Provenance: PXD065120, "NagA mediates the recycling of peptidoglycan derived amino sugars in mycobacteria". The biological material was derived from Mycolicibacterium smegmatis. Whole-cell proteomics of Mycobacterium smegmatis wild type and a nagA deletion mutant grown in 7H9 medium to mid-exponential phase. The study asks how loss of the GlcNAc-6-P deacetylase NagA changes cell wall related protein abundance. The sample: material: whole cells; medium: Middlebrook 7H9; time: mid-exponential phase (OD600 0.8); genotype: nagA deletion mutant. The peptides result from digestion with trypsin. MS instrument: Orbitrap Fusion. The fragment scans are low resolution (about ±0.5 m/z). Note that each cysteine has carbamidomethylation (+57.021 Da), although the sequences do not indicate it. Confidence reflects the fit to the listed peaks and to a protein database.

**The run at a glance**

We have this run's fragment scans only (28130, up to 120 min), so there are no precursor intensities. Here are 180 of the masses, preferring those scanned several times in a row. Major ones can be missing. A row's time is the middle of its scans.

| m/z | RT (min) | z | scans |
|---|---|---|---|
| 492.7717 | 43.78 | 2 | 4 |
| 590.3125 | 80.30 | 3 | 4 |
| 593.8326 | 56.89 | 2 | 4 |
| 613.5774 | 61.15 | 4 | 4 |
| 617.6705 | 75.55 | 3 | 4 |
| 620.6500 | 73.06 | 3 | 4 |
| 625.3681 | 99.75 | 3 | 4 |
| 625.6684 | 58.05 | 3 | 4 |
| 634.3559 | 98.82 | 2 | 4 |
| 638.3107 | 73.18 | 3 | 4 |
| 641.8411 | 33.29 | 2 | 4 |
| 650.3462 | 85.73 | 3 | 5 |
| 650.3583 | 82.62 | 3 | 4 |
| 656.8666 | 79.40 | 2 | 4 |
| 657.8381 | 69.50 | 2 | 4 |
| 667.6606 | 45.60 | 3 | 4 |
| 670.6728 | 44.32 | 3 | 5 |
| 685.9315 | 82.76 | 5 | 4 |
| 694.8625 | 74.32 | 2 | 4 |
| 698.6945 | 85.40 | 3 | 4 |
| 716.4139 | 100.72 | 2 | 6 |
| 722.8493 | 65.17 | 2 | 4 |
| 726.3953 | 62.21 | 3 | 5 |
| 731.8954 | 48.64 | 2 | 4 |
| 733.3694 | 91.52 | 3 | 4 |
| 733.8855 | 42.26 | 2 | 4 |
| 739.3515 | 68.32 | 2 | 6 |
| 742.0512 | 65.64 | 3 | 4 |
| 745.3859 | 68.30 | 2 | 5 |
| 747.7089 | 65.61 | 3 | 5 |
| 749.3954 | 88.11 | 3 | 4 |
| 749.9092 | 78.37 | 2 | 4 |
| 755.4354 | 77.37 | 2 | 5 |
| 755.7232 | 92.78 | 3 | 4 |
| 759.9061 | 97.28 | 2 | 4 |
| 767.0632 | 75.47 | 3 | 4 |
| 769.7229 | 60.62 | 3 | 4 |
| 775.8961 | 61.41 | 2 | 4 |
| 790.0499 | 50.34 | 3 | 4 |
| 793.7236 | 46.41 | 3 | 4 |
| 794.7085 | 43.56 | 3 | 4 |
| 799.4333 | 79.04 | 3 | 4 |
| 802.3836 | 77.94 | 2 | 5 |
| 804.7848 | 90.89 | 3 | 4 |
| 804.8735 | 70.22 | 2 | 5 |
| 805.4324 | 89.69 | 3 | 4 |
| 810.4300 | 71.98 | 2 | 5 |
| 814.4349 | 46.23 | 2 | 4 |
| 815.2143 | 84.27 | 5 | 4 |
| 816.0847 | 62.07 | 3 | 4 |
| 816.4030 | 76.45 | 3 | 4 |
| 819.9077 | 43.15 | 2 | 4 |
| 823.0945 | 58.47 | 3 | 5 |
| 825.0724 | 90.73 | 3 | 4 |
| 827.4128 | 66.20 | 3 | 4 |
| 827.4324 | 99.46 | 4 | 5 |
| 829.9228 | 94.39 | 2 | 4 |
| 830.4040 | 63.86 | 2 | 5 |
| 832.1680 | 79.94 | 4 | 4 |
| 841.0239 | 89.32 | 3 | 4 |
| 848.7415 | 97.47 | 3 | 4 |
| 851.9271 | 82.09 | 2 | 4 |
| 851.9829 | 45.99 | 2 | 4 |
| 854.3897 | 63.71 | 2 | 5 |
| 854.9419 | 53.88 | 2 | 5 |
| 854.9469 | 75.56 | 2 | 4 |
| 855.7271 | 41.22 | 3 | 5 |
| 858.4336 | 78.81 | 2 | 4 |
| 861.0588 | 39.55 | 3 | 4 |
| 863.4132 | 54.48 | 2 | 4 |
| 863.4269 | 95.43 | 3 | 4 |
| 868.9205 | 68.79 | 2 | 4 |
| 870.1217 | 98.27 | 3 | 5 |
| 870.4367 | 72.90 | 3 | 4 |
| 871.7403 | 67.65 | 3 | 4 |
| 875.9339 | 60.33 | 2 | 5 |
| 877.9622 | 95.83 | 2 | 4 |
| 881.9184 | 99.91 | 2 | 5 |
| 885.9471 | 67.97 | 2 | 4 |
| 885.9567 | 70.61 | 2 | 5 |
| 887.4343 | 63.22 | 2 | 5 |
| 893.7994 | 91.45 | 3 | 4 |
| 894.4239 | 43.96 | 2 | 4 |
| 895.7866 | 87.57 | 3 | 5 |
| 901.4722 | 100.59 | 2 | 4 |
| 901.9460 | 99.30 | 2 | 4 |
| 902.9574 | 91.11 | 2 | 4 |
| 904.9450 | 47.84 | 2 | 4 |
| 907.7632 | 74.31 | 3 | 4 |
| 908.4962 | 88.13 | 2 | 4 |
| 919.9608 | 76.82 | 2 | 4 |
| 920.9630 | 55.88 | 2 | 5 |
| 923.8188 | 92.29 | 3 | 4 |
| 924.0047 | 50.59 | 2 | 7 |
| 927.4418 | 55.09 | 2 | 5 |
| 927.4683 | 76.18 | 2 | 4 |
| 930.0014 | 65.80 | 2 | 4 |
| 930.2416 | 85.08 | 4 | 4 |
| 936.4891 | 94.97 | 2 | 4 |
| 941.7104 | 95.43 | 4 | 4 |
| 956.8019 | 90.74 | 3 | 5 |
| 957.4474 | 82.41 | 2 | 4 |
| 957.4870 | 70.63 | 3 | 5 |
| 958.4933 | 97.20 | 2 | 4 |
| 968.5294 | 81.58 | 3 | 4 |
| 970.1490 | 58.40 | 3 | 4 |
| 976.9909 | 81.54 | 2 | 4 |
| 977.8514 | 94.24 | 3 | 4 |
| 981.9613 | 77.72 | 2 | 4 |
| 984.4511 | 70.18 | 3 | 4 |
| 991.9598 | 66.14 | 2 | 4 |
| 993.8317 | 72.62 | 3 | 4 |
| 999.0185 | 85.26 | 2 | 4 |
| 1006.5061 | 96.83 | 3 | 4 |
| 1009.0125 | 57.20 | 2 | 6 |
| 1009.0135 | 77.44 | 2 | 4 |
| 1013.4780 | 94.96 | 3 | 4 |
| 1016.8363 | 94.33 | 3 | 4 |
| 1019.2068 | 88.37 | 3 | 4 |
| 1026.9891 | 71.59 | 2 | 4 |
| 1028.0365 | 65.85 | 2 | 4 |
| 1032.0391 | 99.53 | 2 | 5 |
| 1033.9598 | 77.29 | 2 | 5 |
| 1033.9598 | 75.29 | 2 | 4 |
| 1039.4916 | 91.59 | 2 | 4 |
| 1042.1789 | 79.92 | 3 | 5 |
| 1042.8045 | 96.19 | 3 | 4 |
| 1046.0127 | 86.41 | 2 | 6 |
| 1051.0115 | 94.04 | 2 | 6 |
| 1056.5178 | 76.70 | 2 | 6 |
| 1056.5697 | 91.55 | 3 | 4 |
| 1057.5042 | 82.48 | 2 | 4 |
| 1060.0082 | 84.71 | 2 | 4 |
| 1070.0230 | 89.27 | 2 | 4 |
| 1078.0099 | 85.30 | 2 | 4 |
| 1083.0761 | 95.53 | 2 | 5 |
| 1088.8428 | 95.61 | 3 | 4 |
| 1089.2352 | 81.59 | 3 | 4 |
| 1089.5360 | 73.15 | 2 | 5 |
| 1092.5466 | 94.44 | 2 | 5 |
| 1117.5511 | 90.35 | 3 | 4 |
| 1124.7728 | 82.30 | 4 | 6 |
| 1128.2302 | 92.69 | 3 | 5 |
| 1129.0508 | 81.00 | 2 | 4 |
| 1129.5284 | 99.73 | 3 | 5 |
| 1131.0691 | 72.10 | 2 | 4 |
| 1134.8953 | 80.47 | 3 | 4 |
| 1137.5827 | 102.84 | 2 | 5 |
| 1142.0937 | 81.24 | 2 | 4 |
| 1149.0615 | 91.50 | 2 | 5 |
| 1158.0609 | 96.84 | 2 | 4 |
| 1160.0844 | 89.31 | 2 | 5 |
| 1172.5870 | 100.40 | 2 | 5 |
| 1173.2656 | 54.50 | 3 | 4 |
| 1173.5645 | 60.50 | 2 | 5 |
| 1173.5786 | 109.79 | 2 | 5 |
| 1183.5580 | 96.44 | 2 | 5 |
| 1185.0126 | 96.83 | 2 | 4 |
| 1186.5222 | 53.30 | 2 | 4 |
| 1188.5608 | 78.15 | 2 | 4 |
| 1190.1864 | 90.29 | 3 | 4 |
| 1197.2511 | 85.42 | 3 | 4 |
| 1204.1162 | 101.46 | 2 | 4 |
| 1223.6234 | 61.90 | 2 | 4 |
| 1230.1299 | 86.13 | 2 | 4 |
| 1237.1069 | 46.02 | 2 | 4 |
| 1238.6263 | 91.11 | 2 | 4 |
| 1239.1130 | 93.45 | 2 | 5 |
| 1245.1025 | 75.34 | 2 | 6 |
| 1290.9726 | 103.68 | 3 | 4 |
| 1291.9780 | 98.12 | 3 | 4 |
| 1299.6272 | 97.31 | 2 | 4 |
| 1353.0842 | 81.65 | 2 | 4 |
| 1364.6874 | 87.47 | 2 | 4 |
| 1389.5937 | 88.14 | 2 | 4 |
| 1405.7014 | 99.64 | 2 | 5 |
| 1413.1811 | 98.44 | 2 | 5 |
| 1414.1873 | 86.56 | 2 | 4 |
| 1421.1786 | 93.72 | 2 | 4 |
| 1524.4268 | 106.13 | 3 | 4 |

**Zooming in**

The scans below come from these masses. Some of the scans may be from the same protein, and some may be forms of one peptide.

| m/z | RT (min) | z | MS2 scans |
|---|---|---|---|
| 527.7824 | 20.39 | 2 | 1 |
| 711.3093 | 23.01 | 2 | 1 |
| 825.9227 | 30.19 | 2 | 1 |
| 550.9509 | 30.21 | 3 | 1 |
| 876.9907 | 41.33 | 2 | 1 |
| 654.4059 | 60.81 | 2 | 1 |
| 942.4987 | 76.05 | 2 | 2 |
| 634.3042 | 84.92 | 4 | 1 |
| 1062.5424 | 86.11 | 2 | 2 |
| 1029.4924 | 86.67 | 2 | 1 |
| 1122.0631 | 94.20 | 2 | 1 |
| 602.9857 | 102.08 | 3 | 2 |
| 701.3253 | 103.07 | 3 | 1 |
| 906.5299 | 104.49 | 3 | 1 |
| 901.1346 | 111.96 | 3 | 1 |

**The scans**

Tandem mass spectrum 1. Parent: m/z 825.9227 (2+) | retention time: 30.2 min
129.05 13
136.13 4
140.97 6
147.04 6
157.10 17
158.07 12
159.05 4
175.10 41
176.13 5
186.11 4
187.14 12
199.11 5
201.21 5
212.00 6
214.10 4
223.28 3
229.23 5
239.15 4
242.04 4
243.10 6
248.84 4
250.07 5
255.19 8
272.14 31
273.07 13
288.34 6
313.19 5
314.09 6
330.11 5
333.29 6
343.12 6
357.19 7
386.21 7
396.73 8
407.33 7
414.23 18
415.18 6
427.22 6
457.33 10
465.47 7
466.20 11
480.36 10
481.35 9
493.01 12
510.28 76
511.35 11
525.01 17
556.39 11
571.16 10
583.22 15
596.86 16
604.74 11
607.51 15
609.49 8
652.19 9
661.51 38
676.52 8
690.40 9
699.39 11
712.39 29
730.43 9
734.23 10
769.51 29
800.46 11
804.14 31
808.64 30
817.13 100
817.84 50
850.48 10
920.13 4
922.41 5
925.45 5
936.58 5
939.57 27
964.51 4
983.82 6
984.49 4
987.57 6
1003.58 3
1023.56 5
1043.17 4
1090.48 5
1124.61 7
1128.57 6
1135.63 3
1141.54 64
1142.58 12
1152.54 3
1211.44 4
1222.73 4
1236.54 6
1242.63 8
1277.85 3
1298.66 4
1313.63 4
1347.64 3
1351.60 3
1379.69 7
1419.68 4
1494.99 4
Marked peaks:
- 175.10: y1
- 272.14: y2
- 510.28: y4
- 712.39: y6
- 414.23: y7++
- 1128.57: y10
- 1298.66: y12
- 699.39: y13++
- 939.57: b9
- 1141.54: b11
- 1242.63: b12
- 157.10: y1-H2O
- 255.19: y2-NH3
- 407.33: b4-NH3
- 1124.61: b11-NH3
- 129.05: a1
- 690.40: b13++ or y13-H2O++
- 817.13: precursor-H2O++
- 817.84: precursor-NH3++
- 511.35: y4 13C
- 1142.58: b11 13C
Putative peptide: RPVAVMGLDSDTHPR, probability 99%

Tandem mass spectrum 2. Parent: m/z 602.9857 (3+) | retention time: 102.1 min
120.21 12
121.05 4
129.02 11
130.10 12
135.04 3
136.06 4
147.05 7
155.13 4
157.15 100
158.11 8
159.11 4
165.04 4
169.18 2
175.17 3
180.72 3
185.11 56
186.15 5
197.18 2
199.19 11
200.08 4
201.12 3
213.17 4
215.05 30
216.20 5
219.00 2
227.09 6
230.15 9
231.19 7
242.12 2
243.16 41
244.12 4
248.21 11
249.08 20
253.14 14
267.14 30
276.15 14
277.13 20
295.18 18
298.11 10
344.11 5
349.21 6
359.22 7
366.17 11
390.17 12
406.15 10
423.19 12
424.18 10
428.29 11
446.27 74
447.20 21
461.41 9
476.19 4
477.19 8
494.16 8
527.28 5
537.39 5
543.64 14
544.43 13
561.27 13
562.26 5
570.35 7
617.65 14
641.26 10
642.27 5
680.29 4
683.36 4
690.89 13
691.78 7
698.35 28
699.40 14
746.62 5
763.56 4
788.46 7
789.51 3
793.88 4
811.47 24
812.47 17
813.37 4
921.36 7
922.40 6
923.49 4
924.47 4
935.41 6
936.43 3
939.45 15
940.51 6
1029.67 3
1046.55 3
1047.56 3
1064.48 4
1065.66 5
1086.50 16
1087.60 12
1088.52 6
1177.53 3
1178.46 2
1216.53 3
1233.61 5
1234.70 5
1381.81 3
Marked peaks:
- 147.05: y1
- 248.21: y2
- 349.21: y3
- 446.27: y4
- 561.27: y5
- 698.35: y6
- 811.47: y7
- 939.45: y8
- 1086.50: y9
- 543.64: y9++
- 1233.61: y10
- 617.65: y10++
- 690.89: y11++
- 185.11: b2
- 298.11: b3
- 129.02: y1-H2O
- 130.10: y1-NH3
- 230.15: y2-H2O
- 428.29: y4-H2O
- 680.29: y6-H2O
- 157.15: a2
- 406.15: y7++ or y10-H2O+++
- 120.21: imm F
- 447.20: y4 13C
- 562.26: y5 13C
- 699.40: y6 13C
- 940.51: y8 13C
- 1087.60: y9 13C
- 1234.70: y10 13C
Putative peptide: ALLEFFFQIHDPTTK, probability 99%

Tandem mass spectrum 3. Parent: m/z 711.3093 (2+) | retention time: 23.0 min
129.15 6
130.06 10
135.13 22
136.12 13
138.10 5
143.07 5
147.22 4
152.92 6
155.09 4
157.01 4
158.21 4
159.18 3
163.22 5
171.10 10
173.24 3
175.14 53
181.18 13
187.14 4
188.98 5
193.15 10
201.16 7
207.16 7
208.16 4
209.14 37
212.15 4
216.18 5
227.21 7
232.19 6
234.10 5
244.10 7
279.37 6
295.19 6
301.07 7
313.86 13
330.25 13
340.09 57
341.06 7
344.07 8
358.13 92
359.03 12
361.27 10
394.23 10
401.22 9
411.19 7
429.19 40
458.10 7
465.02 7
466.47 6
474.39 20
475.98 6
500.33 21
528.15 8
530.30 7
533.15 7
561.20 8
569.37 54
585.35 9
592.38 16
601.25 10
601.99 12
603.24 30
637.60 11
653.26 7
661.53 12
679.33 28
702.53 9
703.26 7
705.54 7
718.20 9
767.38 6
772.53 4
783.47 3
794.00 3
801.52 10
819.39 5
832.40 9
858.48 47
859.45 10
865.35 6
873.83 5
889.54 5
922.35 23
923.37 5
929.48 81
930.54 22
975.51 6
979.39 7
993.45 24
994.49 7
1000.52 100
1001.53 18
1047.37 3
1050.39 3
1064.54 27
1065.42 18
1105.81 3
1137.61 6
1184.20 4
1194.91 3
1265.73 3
Marked peaks:
- 175.14: y1
- 361.27: y3
- 474.39: y4
- 603.24: y5
- 718.20: y6
- 865.35: y7
- 922.35: y8
- 993.45: y9
- 1064.54: y10
- 601.25: y11++
- 358.13: b3
- 429.19: b4
- 500.33: b5
- 819.39: b8
- 585.35: y5-H2O
- 975.51: y9-H2O
- 1047.37: y10-NH3
- 592.38: y11-H2O++
- 340.09: b3-H2O
- 411.19: b4-H2O
- 193.15: a2
- 330.25: a3
- 401.22: a4
- 702.53: precursor-H2O++
- 359.03: b3 13C
- 923.37: y8 13C
- 994.49: y9 13C
- 1065.42: y10 13C
Putative peptide: GYHAAGM[Oxidation]DEIADR, probability 99%

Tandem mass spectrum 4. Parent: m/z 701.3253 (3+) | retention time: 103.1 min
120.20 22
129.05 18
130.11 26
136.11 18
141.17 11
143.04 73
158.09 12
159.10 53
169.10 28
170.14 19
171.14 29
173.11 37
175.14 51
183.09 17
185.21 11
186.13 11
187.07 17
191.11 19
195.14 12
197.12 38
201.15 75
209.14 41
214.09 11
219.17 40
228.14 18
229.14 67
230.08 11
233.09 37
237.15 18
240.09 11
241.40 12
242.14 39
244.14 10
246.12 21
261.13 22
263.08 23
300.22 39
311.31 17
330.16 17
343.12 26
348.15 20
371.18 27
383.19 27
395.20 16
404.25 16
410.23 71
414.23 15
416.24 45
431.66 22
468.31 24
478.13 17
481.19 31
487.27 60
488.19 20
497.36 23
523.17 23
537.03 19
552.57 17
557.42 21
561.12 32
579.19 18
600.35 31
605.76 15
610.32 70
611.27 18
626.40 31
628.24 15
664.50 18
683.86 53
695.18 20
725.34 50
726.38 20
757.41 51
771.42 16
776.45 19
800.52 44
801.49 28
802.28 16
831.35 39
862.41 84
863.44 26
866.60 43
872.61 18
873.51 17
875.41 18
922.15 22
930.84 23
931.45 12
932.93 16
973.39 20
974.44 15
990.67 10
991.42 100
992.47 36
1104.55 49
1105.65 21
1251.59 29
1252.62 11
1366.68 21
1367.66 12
Marked peaks:
- 175.14: y1
- 395.20: y3
- 523.17: y4
- 610.32: y5
- 725.34: y6
- 862.41: y7
- 431.66: y7++
- 991.42: y8
- 1104.55: y9
- 1251.59: y10
- 626.40: y10++
- 1366.68: y11
- 683.86: y11++
- 757.41: y12++
- 831.35: y13++
- 866.60: y14++
- 930.84: y15++
- 143.04: b2
- 242.14: b3
- 371.18: b4
- 158.09: y1-NH3
- 973.39: y8-H2O
- 214.09: a3
- 414.23: a5
- 120.20: imm F
- 136.11: imm Y
- 611.27: y5 13C
- 726.38: y6 13C
- 863.44: y7 13C
- 992.47: y8 13C
- 1105.65: y9 13C
- 1252.62: y10 13C
- 1367.66: y11 13C
Putative peptide: AAVEAFFDFIEHDSQGYR, probability 99%

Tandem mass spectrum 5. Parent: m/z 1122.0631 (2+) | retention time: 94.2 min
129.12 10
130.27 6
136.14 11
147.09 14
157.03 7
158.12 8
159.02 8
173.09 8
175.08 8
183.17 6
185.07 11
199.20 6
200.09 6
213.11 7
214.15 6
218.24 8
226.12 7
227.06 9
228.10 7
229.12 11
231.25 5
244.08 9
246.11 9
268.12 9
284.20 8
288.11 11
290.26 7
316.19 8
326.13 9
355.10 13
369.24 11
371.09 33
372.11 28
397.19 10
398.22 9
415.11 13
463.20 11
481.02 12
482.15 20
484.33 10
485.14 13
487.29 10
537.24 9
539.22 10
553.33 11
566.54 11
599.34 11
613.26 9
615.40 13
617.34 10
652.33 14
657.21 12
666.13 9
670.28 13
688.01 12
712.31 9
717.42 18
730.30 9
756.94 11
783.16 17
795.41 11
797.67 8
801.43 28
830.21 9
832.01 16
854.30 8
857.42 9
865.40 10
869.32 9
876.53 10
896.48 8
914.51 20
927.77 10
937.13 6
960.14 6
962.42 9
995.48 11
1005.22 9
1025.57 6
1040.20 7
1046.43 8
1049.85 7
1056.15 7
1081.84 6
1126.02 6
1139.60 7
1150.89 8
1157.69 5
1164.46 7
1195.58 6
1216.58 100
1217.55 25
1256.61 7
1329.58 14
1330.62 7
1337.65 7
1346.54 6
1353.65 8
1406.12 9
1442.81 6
Marked peaks:
- 175.08: y1
- 717.42: y5
- 1216.58: y10
- 1329.58: y11
- 1442.81: y12
- 173.09: b2
- 801.43: b8
- 914.51: b9
- 157.03: y1-H2O
- 158.12: y1-NH3
- 284.20: b3-H2O
- 371.09: b4-H2O
- 670.28: b7-H2O
- 896.48: b9-H2O
- 1217.55: y10 13C
- 1330.62: y11 13C
Putative peptide: ATESAEVILLPGTEDQEVWR, probability 90%

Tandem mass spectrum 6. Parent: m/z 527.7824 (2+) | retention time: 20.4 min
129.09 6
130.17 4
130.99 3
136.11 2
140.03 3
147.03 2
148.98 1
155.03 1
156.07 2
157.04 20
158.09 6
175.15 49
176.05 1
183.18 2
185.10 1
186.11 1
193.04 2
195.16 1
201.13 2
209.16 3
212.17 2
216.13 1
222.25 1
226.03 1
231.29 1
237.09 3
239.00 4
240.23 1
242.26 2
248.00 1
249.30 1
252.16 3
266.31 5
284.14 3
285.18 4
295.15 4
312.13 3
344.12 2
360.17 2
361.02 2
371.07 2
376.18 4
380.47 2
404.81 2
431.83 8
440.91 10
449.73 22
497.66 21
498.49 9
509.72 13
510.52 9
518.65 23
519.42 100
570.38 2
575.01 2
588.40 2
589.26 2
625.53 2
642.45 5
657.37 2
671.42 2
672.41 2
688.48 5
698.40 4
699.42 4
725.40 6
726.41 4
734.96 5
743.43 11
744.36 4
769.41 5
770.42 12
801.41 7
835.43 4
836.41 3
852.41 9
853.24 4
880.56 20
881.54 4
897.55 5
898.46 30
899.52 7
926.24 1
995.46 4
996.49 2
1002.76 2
Marked peaks:
- 175.15: y1
- 312.13: y2
- 657.37: y5
- 801.41: y7
- 898.46: y8
- 449.73: y8++
- 642.45: b6
- 743.43: b7
- 880.56: b8
- 157.04: y1-H2O
- 295.15: y2-NH3
- 237.09: b2-NH3
- 725.40: b7-H2O
- 129.09: a1
- 852.41: a8
- 440.91: b8++ or y8-H2O++
- 518.65: precursor-H2O++
- 899.52: y8 13C
Putative peptide: RPGSMLTHR, probability 99%

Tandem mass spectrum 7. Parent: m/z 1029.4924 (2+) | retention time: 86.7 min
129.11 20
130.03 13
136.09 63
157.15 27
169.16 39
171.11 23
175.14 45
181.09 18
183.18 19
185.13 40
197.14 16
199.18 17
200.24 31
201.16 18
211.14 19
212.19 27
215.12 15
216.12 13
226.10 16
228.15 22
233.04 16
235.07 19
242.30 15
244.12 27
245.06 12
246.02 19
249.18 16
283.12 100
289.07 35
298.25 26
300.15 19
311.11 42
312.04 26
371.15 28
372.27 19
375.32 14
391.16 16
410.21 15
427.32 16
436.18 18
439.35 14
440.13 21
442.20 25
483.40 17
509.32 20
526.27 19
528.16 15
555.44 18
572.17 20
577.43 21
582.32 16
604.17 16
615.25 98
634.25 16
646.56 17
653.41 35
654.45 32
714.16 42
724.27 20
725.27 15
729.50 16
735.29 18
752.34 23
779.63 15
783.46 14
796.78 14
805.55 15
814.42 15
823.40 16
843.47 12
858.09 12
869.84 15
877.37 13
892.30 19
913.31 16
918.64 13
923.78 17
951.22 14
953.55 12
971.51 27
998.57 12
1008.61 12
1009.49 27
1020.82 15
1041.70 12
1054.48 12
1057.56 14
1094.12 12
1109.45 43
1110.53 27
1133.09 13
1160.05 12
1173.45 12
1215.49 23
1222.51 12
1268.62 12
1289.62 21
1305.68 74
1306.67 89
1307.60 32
Marked peaks:
- 175.14: y1
- 289.07: y3
- 615.25: y6
- 714.16: y7
- 971.51: y10
- 1215.49: y12
- 185.13: b2
- 371.15: b4
- 843.47: b8
- 215.12: y2-NH3
- 228.15: a3
- 157.15: a2 or y1-H2O
Putative peptide: AIADLPFDEDASVVPNDGGR, probability 90%

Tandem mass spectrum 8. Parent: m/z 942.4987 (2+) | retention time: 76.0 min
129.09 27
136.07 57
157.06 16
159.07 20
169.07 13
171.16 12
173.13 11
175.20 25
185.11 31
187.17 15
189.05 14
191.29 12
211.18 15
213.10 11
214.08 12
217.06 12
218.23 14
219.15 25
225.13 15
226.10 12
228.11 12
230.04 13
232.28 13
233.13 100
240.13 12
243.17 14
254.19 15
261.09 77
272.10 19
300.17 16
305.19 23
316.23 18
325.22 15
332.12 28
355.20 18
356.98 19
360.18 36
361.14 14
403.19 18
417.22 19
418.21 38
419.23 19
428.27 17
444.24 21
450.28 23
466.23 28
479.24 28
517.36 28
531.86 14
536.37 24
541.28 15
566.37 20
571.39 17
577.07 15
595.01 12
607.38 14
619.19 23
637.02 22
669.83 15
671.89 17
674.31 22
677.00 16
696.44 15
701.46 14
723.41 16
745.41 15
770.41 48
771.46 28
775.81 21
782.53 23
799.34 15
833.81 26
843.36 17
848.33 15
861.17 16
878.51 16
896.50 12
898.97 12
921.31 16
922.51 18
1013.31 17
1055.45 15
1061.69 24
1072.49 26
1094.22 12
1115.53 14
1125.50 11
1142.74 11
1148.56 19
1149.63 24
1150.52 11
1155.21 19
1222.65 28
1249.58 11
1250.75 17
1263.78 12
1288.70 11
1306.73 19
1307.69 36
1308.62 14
Marked peaks:
- 218.23: y2
- 305.19: y3
- 418.21: y4
- 517.36: y5
- 770.41: y8
- 1061.69: y10
- 1148.56: y11
- 1249.58: y12
- 1306.73: y13
- 219.15: b2
- 316.23: b3
- 479.24: b4
- 129.09: y1-H2O
- 1288.70: y13-H2O
- 607.38: a6
- 136.07: imm Y
- 771.46: y8 13C
Putative peptide: FAPYVGTSYQPGVVLSAK, probability 90%

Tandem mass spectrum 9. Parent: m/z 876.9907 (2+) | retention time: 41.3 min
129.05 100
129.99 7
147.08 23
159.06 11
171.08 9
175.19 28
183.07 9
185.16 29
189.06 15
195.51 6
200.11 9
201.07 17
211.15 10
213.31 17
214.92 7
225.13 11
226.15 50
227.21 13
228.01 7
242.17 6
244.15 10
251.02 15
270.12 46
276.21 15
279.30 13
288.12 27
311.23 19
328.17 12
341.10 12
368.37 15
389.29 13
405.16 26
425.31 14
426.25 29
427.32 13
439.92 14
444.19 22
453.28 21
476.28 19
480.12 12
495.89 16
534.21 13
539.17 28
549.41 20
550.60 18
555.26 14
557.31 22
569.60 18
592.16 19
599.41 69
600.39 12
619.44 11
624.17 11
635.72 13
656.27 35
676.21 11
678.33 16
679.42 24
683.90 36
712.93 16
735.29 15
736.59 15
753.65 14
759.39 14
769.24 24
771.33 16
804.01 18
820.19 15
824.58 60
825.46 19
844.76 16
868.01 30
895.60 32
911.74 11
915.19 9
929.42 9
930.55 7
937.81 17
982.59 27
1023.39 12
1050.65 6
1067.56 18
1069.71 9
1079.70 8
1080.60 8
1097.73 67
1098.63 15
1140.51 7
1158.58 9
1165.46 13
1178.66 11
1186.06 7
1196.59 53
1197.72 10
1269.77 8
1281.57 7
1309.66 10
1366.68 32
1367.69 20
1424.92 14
Marked peaks:
- 147.08: y1
- 276.21: y2
- 389.29: y3
- 599.41: y5
- 824.58: y7
- 895.60: y8
- 982.59: y9
- 1097.73: y10
- 549.41: y10++
- 1196.59: y11
- 1309.66: y12
- 1424.92: y13
- 712.93: y13++
- 201.07: b2
- 444.19: b4
- 557.31: b5
- 656.27: b6
- 771.33: b7
- 929.42: b9
- 129.05: y1-H2O
- 1079.70: y10-H2O
- 1080.60: y10-NH3
- 1178.66: y11-H2O
- 183.07: b2-H2O
- 311.23: b3-H2O
- 426.25: b4-H2O
- 868.01: precursor-H2O++
- 600.39: y5 13C
- 825.46: y7 13C
- 1098.63: y10 13C
- 1197.72: y11 13C
Putative peptide: EAKDLVDSAPKPLLEK, probability 99%

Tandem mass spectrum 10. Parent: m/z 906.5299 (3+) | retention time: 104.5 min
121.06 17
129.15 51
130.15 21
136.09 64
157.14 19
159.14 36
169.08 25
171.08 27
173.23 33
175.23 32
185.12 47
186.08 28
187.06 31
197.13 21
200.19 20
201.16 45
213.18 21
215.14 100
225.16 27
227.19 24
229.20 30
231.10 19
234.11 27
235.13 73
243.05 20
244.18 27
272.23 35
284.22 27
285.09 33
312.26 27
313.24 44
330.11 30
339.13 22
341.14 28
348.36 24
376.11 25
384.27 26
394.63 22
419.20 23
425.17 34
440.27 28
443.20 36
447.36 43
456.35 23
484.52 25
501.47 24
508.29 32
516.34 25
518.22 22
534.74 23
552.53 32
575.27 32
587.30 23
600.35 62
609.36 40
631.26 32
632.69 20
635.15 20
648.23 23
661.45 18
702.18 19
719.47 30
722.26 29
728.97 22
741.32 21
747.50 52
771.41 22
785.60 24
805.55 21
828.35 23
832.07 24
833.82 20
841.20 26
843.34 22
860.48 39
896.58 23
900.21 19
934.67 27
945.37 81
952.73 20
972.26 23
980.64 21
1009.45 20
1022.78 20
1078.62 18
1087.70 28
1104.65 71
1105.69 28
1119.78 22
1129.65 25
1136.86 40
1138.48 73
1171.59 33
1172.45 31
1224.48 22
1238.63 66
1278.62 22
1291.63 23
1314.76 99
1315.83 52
Marked peaks:
- 175.23: y1
- 600.35: y5
- 747.50: y6
- 860.48: y7
- 1104.65: y9
- 609.36: y10++
- 1314.76: y11
- 722.26: y12++
- 828.35: y14++
- 552.53: y14+++
- 896.58: y15++
- 945.37: y16++
- 980.64: y17++
- 1087.70: y19++
- 1138.48: y20++
- 1238.63: y22++
- 243.05: b2
- 330.11: b3
- 443.20: b4
- 157.14: y1-H2O
- 225.16: b2-H2O
- 215.14: a2
- 516.34: a5
- 1105.69: y9 13C
- 1315.83: y11 13C
Putative peptide: ELSLTTLAPHLVKPLPFLFPLTNR, probability 99%

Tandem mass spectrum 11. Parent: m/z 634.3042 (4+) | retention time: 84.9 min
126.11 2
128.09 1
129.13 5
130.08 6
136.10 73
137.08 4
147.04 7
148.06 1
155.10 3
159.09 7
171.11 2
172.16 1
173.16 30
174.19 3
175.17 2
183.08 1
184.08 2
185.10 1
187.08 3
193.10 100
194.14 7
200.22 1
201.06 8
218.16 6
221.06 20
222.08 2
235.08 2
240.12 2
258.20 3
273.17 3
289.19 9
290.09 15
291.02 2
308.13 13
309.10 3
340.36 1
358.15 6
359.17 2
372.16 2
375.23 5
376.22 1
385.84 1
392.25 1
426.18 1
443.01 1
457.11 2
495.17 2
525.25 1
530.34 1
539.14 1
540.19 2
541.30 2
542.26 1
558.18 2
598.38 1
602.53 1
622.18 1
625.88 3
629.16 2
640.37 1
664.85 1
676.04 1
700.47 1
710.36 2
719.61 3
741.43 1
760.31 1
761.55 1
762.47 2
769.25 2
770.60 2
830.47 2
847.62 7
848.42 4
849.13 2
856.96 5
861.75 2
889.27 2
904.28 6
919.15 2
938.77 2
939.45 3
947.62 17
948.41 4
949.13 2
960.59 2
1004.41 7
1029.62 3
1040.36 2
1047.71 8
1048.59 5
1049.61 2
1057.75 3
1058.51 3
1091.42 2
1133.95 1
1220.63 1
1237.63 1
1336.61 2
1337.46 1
Marked peaks:
- 201.06: y3++
- 947.62: b18++
Putative peptide: DRHDGDFETIAGCGHGAPLQKPR, probability 45%

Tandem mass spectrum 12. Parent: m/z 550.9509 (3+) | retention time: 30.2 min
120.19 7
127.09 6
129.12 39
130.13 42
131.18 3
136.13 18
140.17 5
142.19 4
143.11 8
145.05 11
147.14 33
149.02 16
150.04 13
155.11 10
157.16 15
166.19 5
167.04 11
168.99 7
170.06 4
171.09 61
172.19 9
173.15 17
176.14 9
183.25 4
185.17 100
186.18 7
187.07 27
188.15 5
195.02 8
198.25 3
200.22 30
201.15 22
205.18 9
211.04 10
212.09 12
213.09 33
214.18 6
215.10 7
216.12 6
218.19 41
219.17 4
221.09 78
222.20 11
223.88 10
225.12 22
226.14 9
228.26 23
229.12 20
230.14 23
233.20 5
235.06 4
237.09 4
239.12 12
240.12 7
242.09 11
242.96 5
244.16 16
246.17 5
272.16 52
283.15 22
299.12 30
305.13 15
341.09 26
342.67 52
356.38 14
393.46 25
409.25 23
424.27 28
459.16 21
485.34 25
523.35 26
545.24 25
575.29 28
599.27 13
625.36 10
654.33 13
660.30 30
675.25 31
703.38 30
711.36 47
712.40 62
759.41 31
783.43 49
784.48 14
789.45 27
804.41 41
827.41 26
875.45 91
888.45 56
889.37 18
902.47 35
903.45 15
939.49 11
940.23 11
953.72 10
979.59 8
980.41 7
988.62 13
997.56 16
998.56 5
The same neutral mass as scan 1, in a different charge state and at about the same time. Shared peaks include scan 1's b9, y2 and y6.
Marked peaks:
- 272.16: y2
- 409.25: y3
- 205.18: y3++
- 625.36: y5
- 712.40: y6
- 827.41: y7
- 997.56: y9
- 424.27: b4
- 523.35: b5
- 654.33: b6
- 711.36: b7
- 356.38: b7++
- 939.49: b9
- 157.16: y1-H2O
- 237.09: b2-NH3
- 129.12: a1
- 545.24: precursor-H2O+++
- 998.56: y9 13C
Putative peptide: RPVAVMGLDSDTHPR, probability 99%

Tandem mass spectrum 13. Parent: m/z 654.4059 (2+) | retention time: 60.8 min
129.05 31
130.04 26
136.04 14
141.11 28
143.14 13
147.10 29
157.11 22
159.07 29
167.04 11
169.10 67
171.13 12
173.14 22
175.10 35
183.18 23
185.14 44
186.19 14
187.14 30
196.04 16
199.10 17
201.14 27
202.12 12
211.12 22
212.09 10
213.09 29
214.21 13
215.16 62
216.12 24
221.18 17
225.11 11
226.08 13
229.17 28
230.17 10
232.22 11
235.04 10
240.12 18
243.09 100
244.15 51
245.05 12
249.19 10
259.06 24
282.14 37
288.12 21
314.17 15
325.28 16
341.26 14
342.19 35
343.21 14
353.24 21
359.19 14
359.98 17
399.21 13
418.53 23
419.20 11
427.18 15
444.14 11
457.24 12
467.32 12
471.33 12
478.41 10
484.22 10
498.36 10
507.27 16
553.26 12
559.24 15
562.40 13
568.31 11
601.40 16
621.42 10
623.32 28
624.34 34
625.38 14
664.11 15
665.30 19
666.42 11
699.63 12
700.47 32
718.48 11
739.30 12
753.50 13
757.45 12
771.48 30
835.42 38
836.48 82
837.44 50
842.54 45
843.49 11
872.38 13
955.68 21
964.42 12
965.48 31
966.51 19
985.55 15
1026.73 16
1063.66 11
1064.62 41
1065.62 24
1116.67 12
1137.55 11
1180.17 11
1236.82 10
Marked peaks:
- 175.10: y1
- 1026.73: y9
- 562.40: y10++
- 185.14: b2
- 282.14: b3
- 623.32: b6
- 167.04: b2-H2O
- 1116.67: b11-NH3
- 353.24: a4
- 157.11: a2 or y1-H2O
Putative peptide: LAPVIEAPKITR, probability 45%

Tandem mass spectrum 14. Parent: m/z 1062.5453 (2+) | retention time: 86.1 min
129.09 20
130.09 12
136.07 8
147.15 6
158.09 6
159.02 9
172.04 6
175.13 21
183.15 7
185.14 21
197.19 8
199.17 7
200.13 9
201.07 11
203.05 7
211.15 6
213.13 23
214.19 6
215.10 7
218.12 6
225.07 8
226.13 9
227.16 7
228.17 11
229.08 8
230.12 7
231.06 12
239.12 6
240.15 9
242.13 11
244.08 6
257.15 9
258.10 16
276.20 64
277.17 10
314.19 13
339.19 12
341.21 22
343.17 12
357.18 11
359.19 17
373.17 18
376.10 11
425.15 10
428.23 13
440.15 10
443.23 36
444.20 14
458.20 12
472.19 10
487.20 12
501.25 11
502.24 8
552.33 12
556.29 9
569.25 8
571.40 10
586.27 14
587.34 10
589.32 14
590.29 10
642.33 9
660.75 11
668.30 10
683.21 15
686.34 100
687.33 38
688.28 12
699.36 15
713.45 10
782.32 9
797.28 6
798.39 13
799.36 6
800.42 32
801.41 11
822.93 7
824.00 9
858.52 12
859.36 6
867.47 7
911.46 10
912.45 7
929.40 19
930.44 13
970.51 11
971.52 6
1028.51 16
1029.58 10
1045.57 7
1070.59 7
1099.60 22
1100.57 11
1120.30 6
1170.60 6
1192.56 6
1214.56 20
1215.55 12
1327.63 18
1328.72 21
Marked peaks:
- 175.13: y1
- 359.19: y3
- 858.52: y8
- 929.40: y9
- 1328.72: y12
- 226.13: b2
- 341.21: b3
- 440.15: b4
- 158.09: y1-NH3
- 228.17: y2-H2O
- 911.46: y9-H2O
- 159.02: imm W
- 859.36: y8 13C
- 930.44: y9 13C
Putative peptide: QPDVVDAAGWRAIDAAEIAR, probability 60%

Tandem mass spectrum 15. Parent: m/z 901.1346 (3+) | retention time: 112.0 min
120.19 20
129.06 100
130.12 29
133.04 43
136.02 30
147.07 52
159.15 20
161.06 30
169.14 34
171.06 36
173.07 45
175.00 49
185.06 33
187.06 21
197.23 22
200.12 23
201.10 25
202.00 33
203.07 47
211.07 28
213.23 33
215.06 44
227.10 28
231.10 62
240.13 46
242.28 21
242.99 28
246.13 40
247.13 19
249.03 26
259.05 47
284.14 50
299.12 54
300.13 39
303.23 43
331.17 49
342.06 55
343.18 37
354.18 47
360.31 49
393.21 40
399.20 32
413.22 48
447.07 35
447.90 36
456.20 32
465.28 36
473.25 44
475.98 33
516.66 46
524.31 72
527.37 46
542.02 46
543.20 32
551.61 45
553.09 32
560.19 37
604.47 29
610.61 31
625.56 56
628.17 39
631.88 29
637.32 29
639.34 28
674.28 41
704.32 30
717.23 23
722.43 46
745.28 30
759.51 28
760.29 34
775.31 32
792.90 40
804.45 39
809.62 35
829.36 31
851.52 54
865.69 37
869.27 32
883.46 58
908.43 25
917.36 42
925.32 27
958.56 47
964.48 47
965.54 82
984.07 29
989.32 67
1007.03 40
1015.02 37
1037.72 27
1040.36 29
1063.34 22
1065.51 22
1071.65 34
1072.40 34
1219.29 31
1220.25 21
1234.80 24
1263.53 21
Marked peaks:
- 147.07: y1
- 246.13: y2
- 393.21: y3
- 197.23: y3++
- 722.43: y6
- 851.52: y7
- 964.48: y8
- 865.69: y14++
- 958.56: y16++
- 639.34: y16+++
- 1015.02: y17++
- 1071.65: y18++
- 201.10: b2
- 560.19: b5
- 129.06: y1-H2O
- 704.32: y6-H2O
- 173.07: a2
- 120.19: imm F
Putative peptide: LSTEELLDAFKEM[Oxidation]TLLELSEFVK, probability 99%

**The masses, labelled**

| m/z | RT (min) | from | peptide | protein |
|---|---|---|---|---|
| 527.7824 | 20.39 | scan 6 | RPGSMLTHR | Metal-binding protein, possibly nucleic-acid binding protein (A0QV19) |
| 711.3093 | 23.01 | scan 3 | GYHAAGM[Oxidation]DEIADR | fasR |
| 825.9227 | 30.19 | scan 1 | RPVAVMGLDSDTHPR | DNA 3'-5' helicase (I7GFW3) |
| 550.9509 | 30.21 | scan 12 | RPVAVMGLDSDTHPR | DNA 3'-5' helicase (I7GFW3) |
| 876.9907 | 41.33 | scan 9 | EAKDLVDSAPKPLLEK | rplL |
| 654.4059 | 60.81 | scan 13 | LAPVIEAPKITR (only a guess) | fprB, if the peptide is right |
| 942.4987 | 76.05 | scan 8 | FAPYVGTSYQPGVVLSAK | - |
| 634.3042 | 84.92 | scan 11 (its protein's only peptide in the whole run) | DRHDGDFETIAGCGHGAPLQKPR (only a guess) | Alpha/beta hydrolase fold protein (I7FP13), if the peptide is right (rests on one peptide) |
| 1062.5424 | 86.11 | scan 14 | QPDVVDAAGWRAIDAAEIAR (uncertain) | fprB, if the peptide is right |
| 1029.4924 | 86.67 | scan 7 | AIADLPFDEDASVVPNDGGR | fprB |
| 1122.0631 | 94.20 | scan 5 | ATESAEVILLPGTEDQEVWR | DNA 3'-5' helicase (I7GFW3) |
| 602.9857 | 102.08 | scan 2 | ALLEFFFQIHDPTTK | msrA |
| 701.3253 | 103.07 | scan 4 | AAVEAFFDFIEHDSQGYR | fasR |
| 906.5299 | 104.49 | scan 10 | ELSLTTLAPHLVKPLPFLFPLTNR | Glycerol-3-phosphate dehydrogenase (A0QT70) |
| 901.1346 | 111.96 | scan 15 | LSTEELLDAFKEM[Oxidation]TLLELSEFVK | rplL |

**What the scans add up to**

- Scans 1, 5 and 12: 2 peptides of DNA 3'-5' helicase (MSMEI_5776, I7GFW3). These scans cover residues 337-356 and 583-597 of its 691 residues.
- Scans 3 and 4: 2 peptides of HTH-type transcriptional activator FasR (fasR, A0QTR3). These scans cover residues 47-59 and 109-126 of its 219 residues.
- Scans 9 and 15: 2 peptides of Large ribosomal subunit protein bL12 (rplL, I7G5C1). These scans cover residues 4-26 and 92-107 of its 130 residues.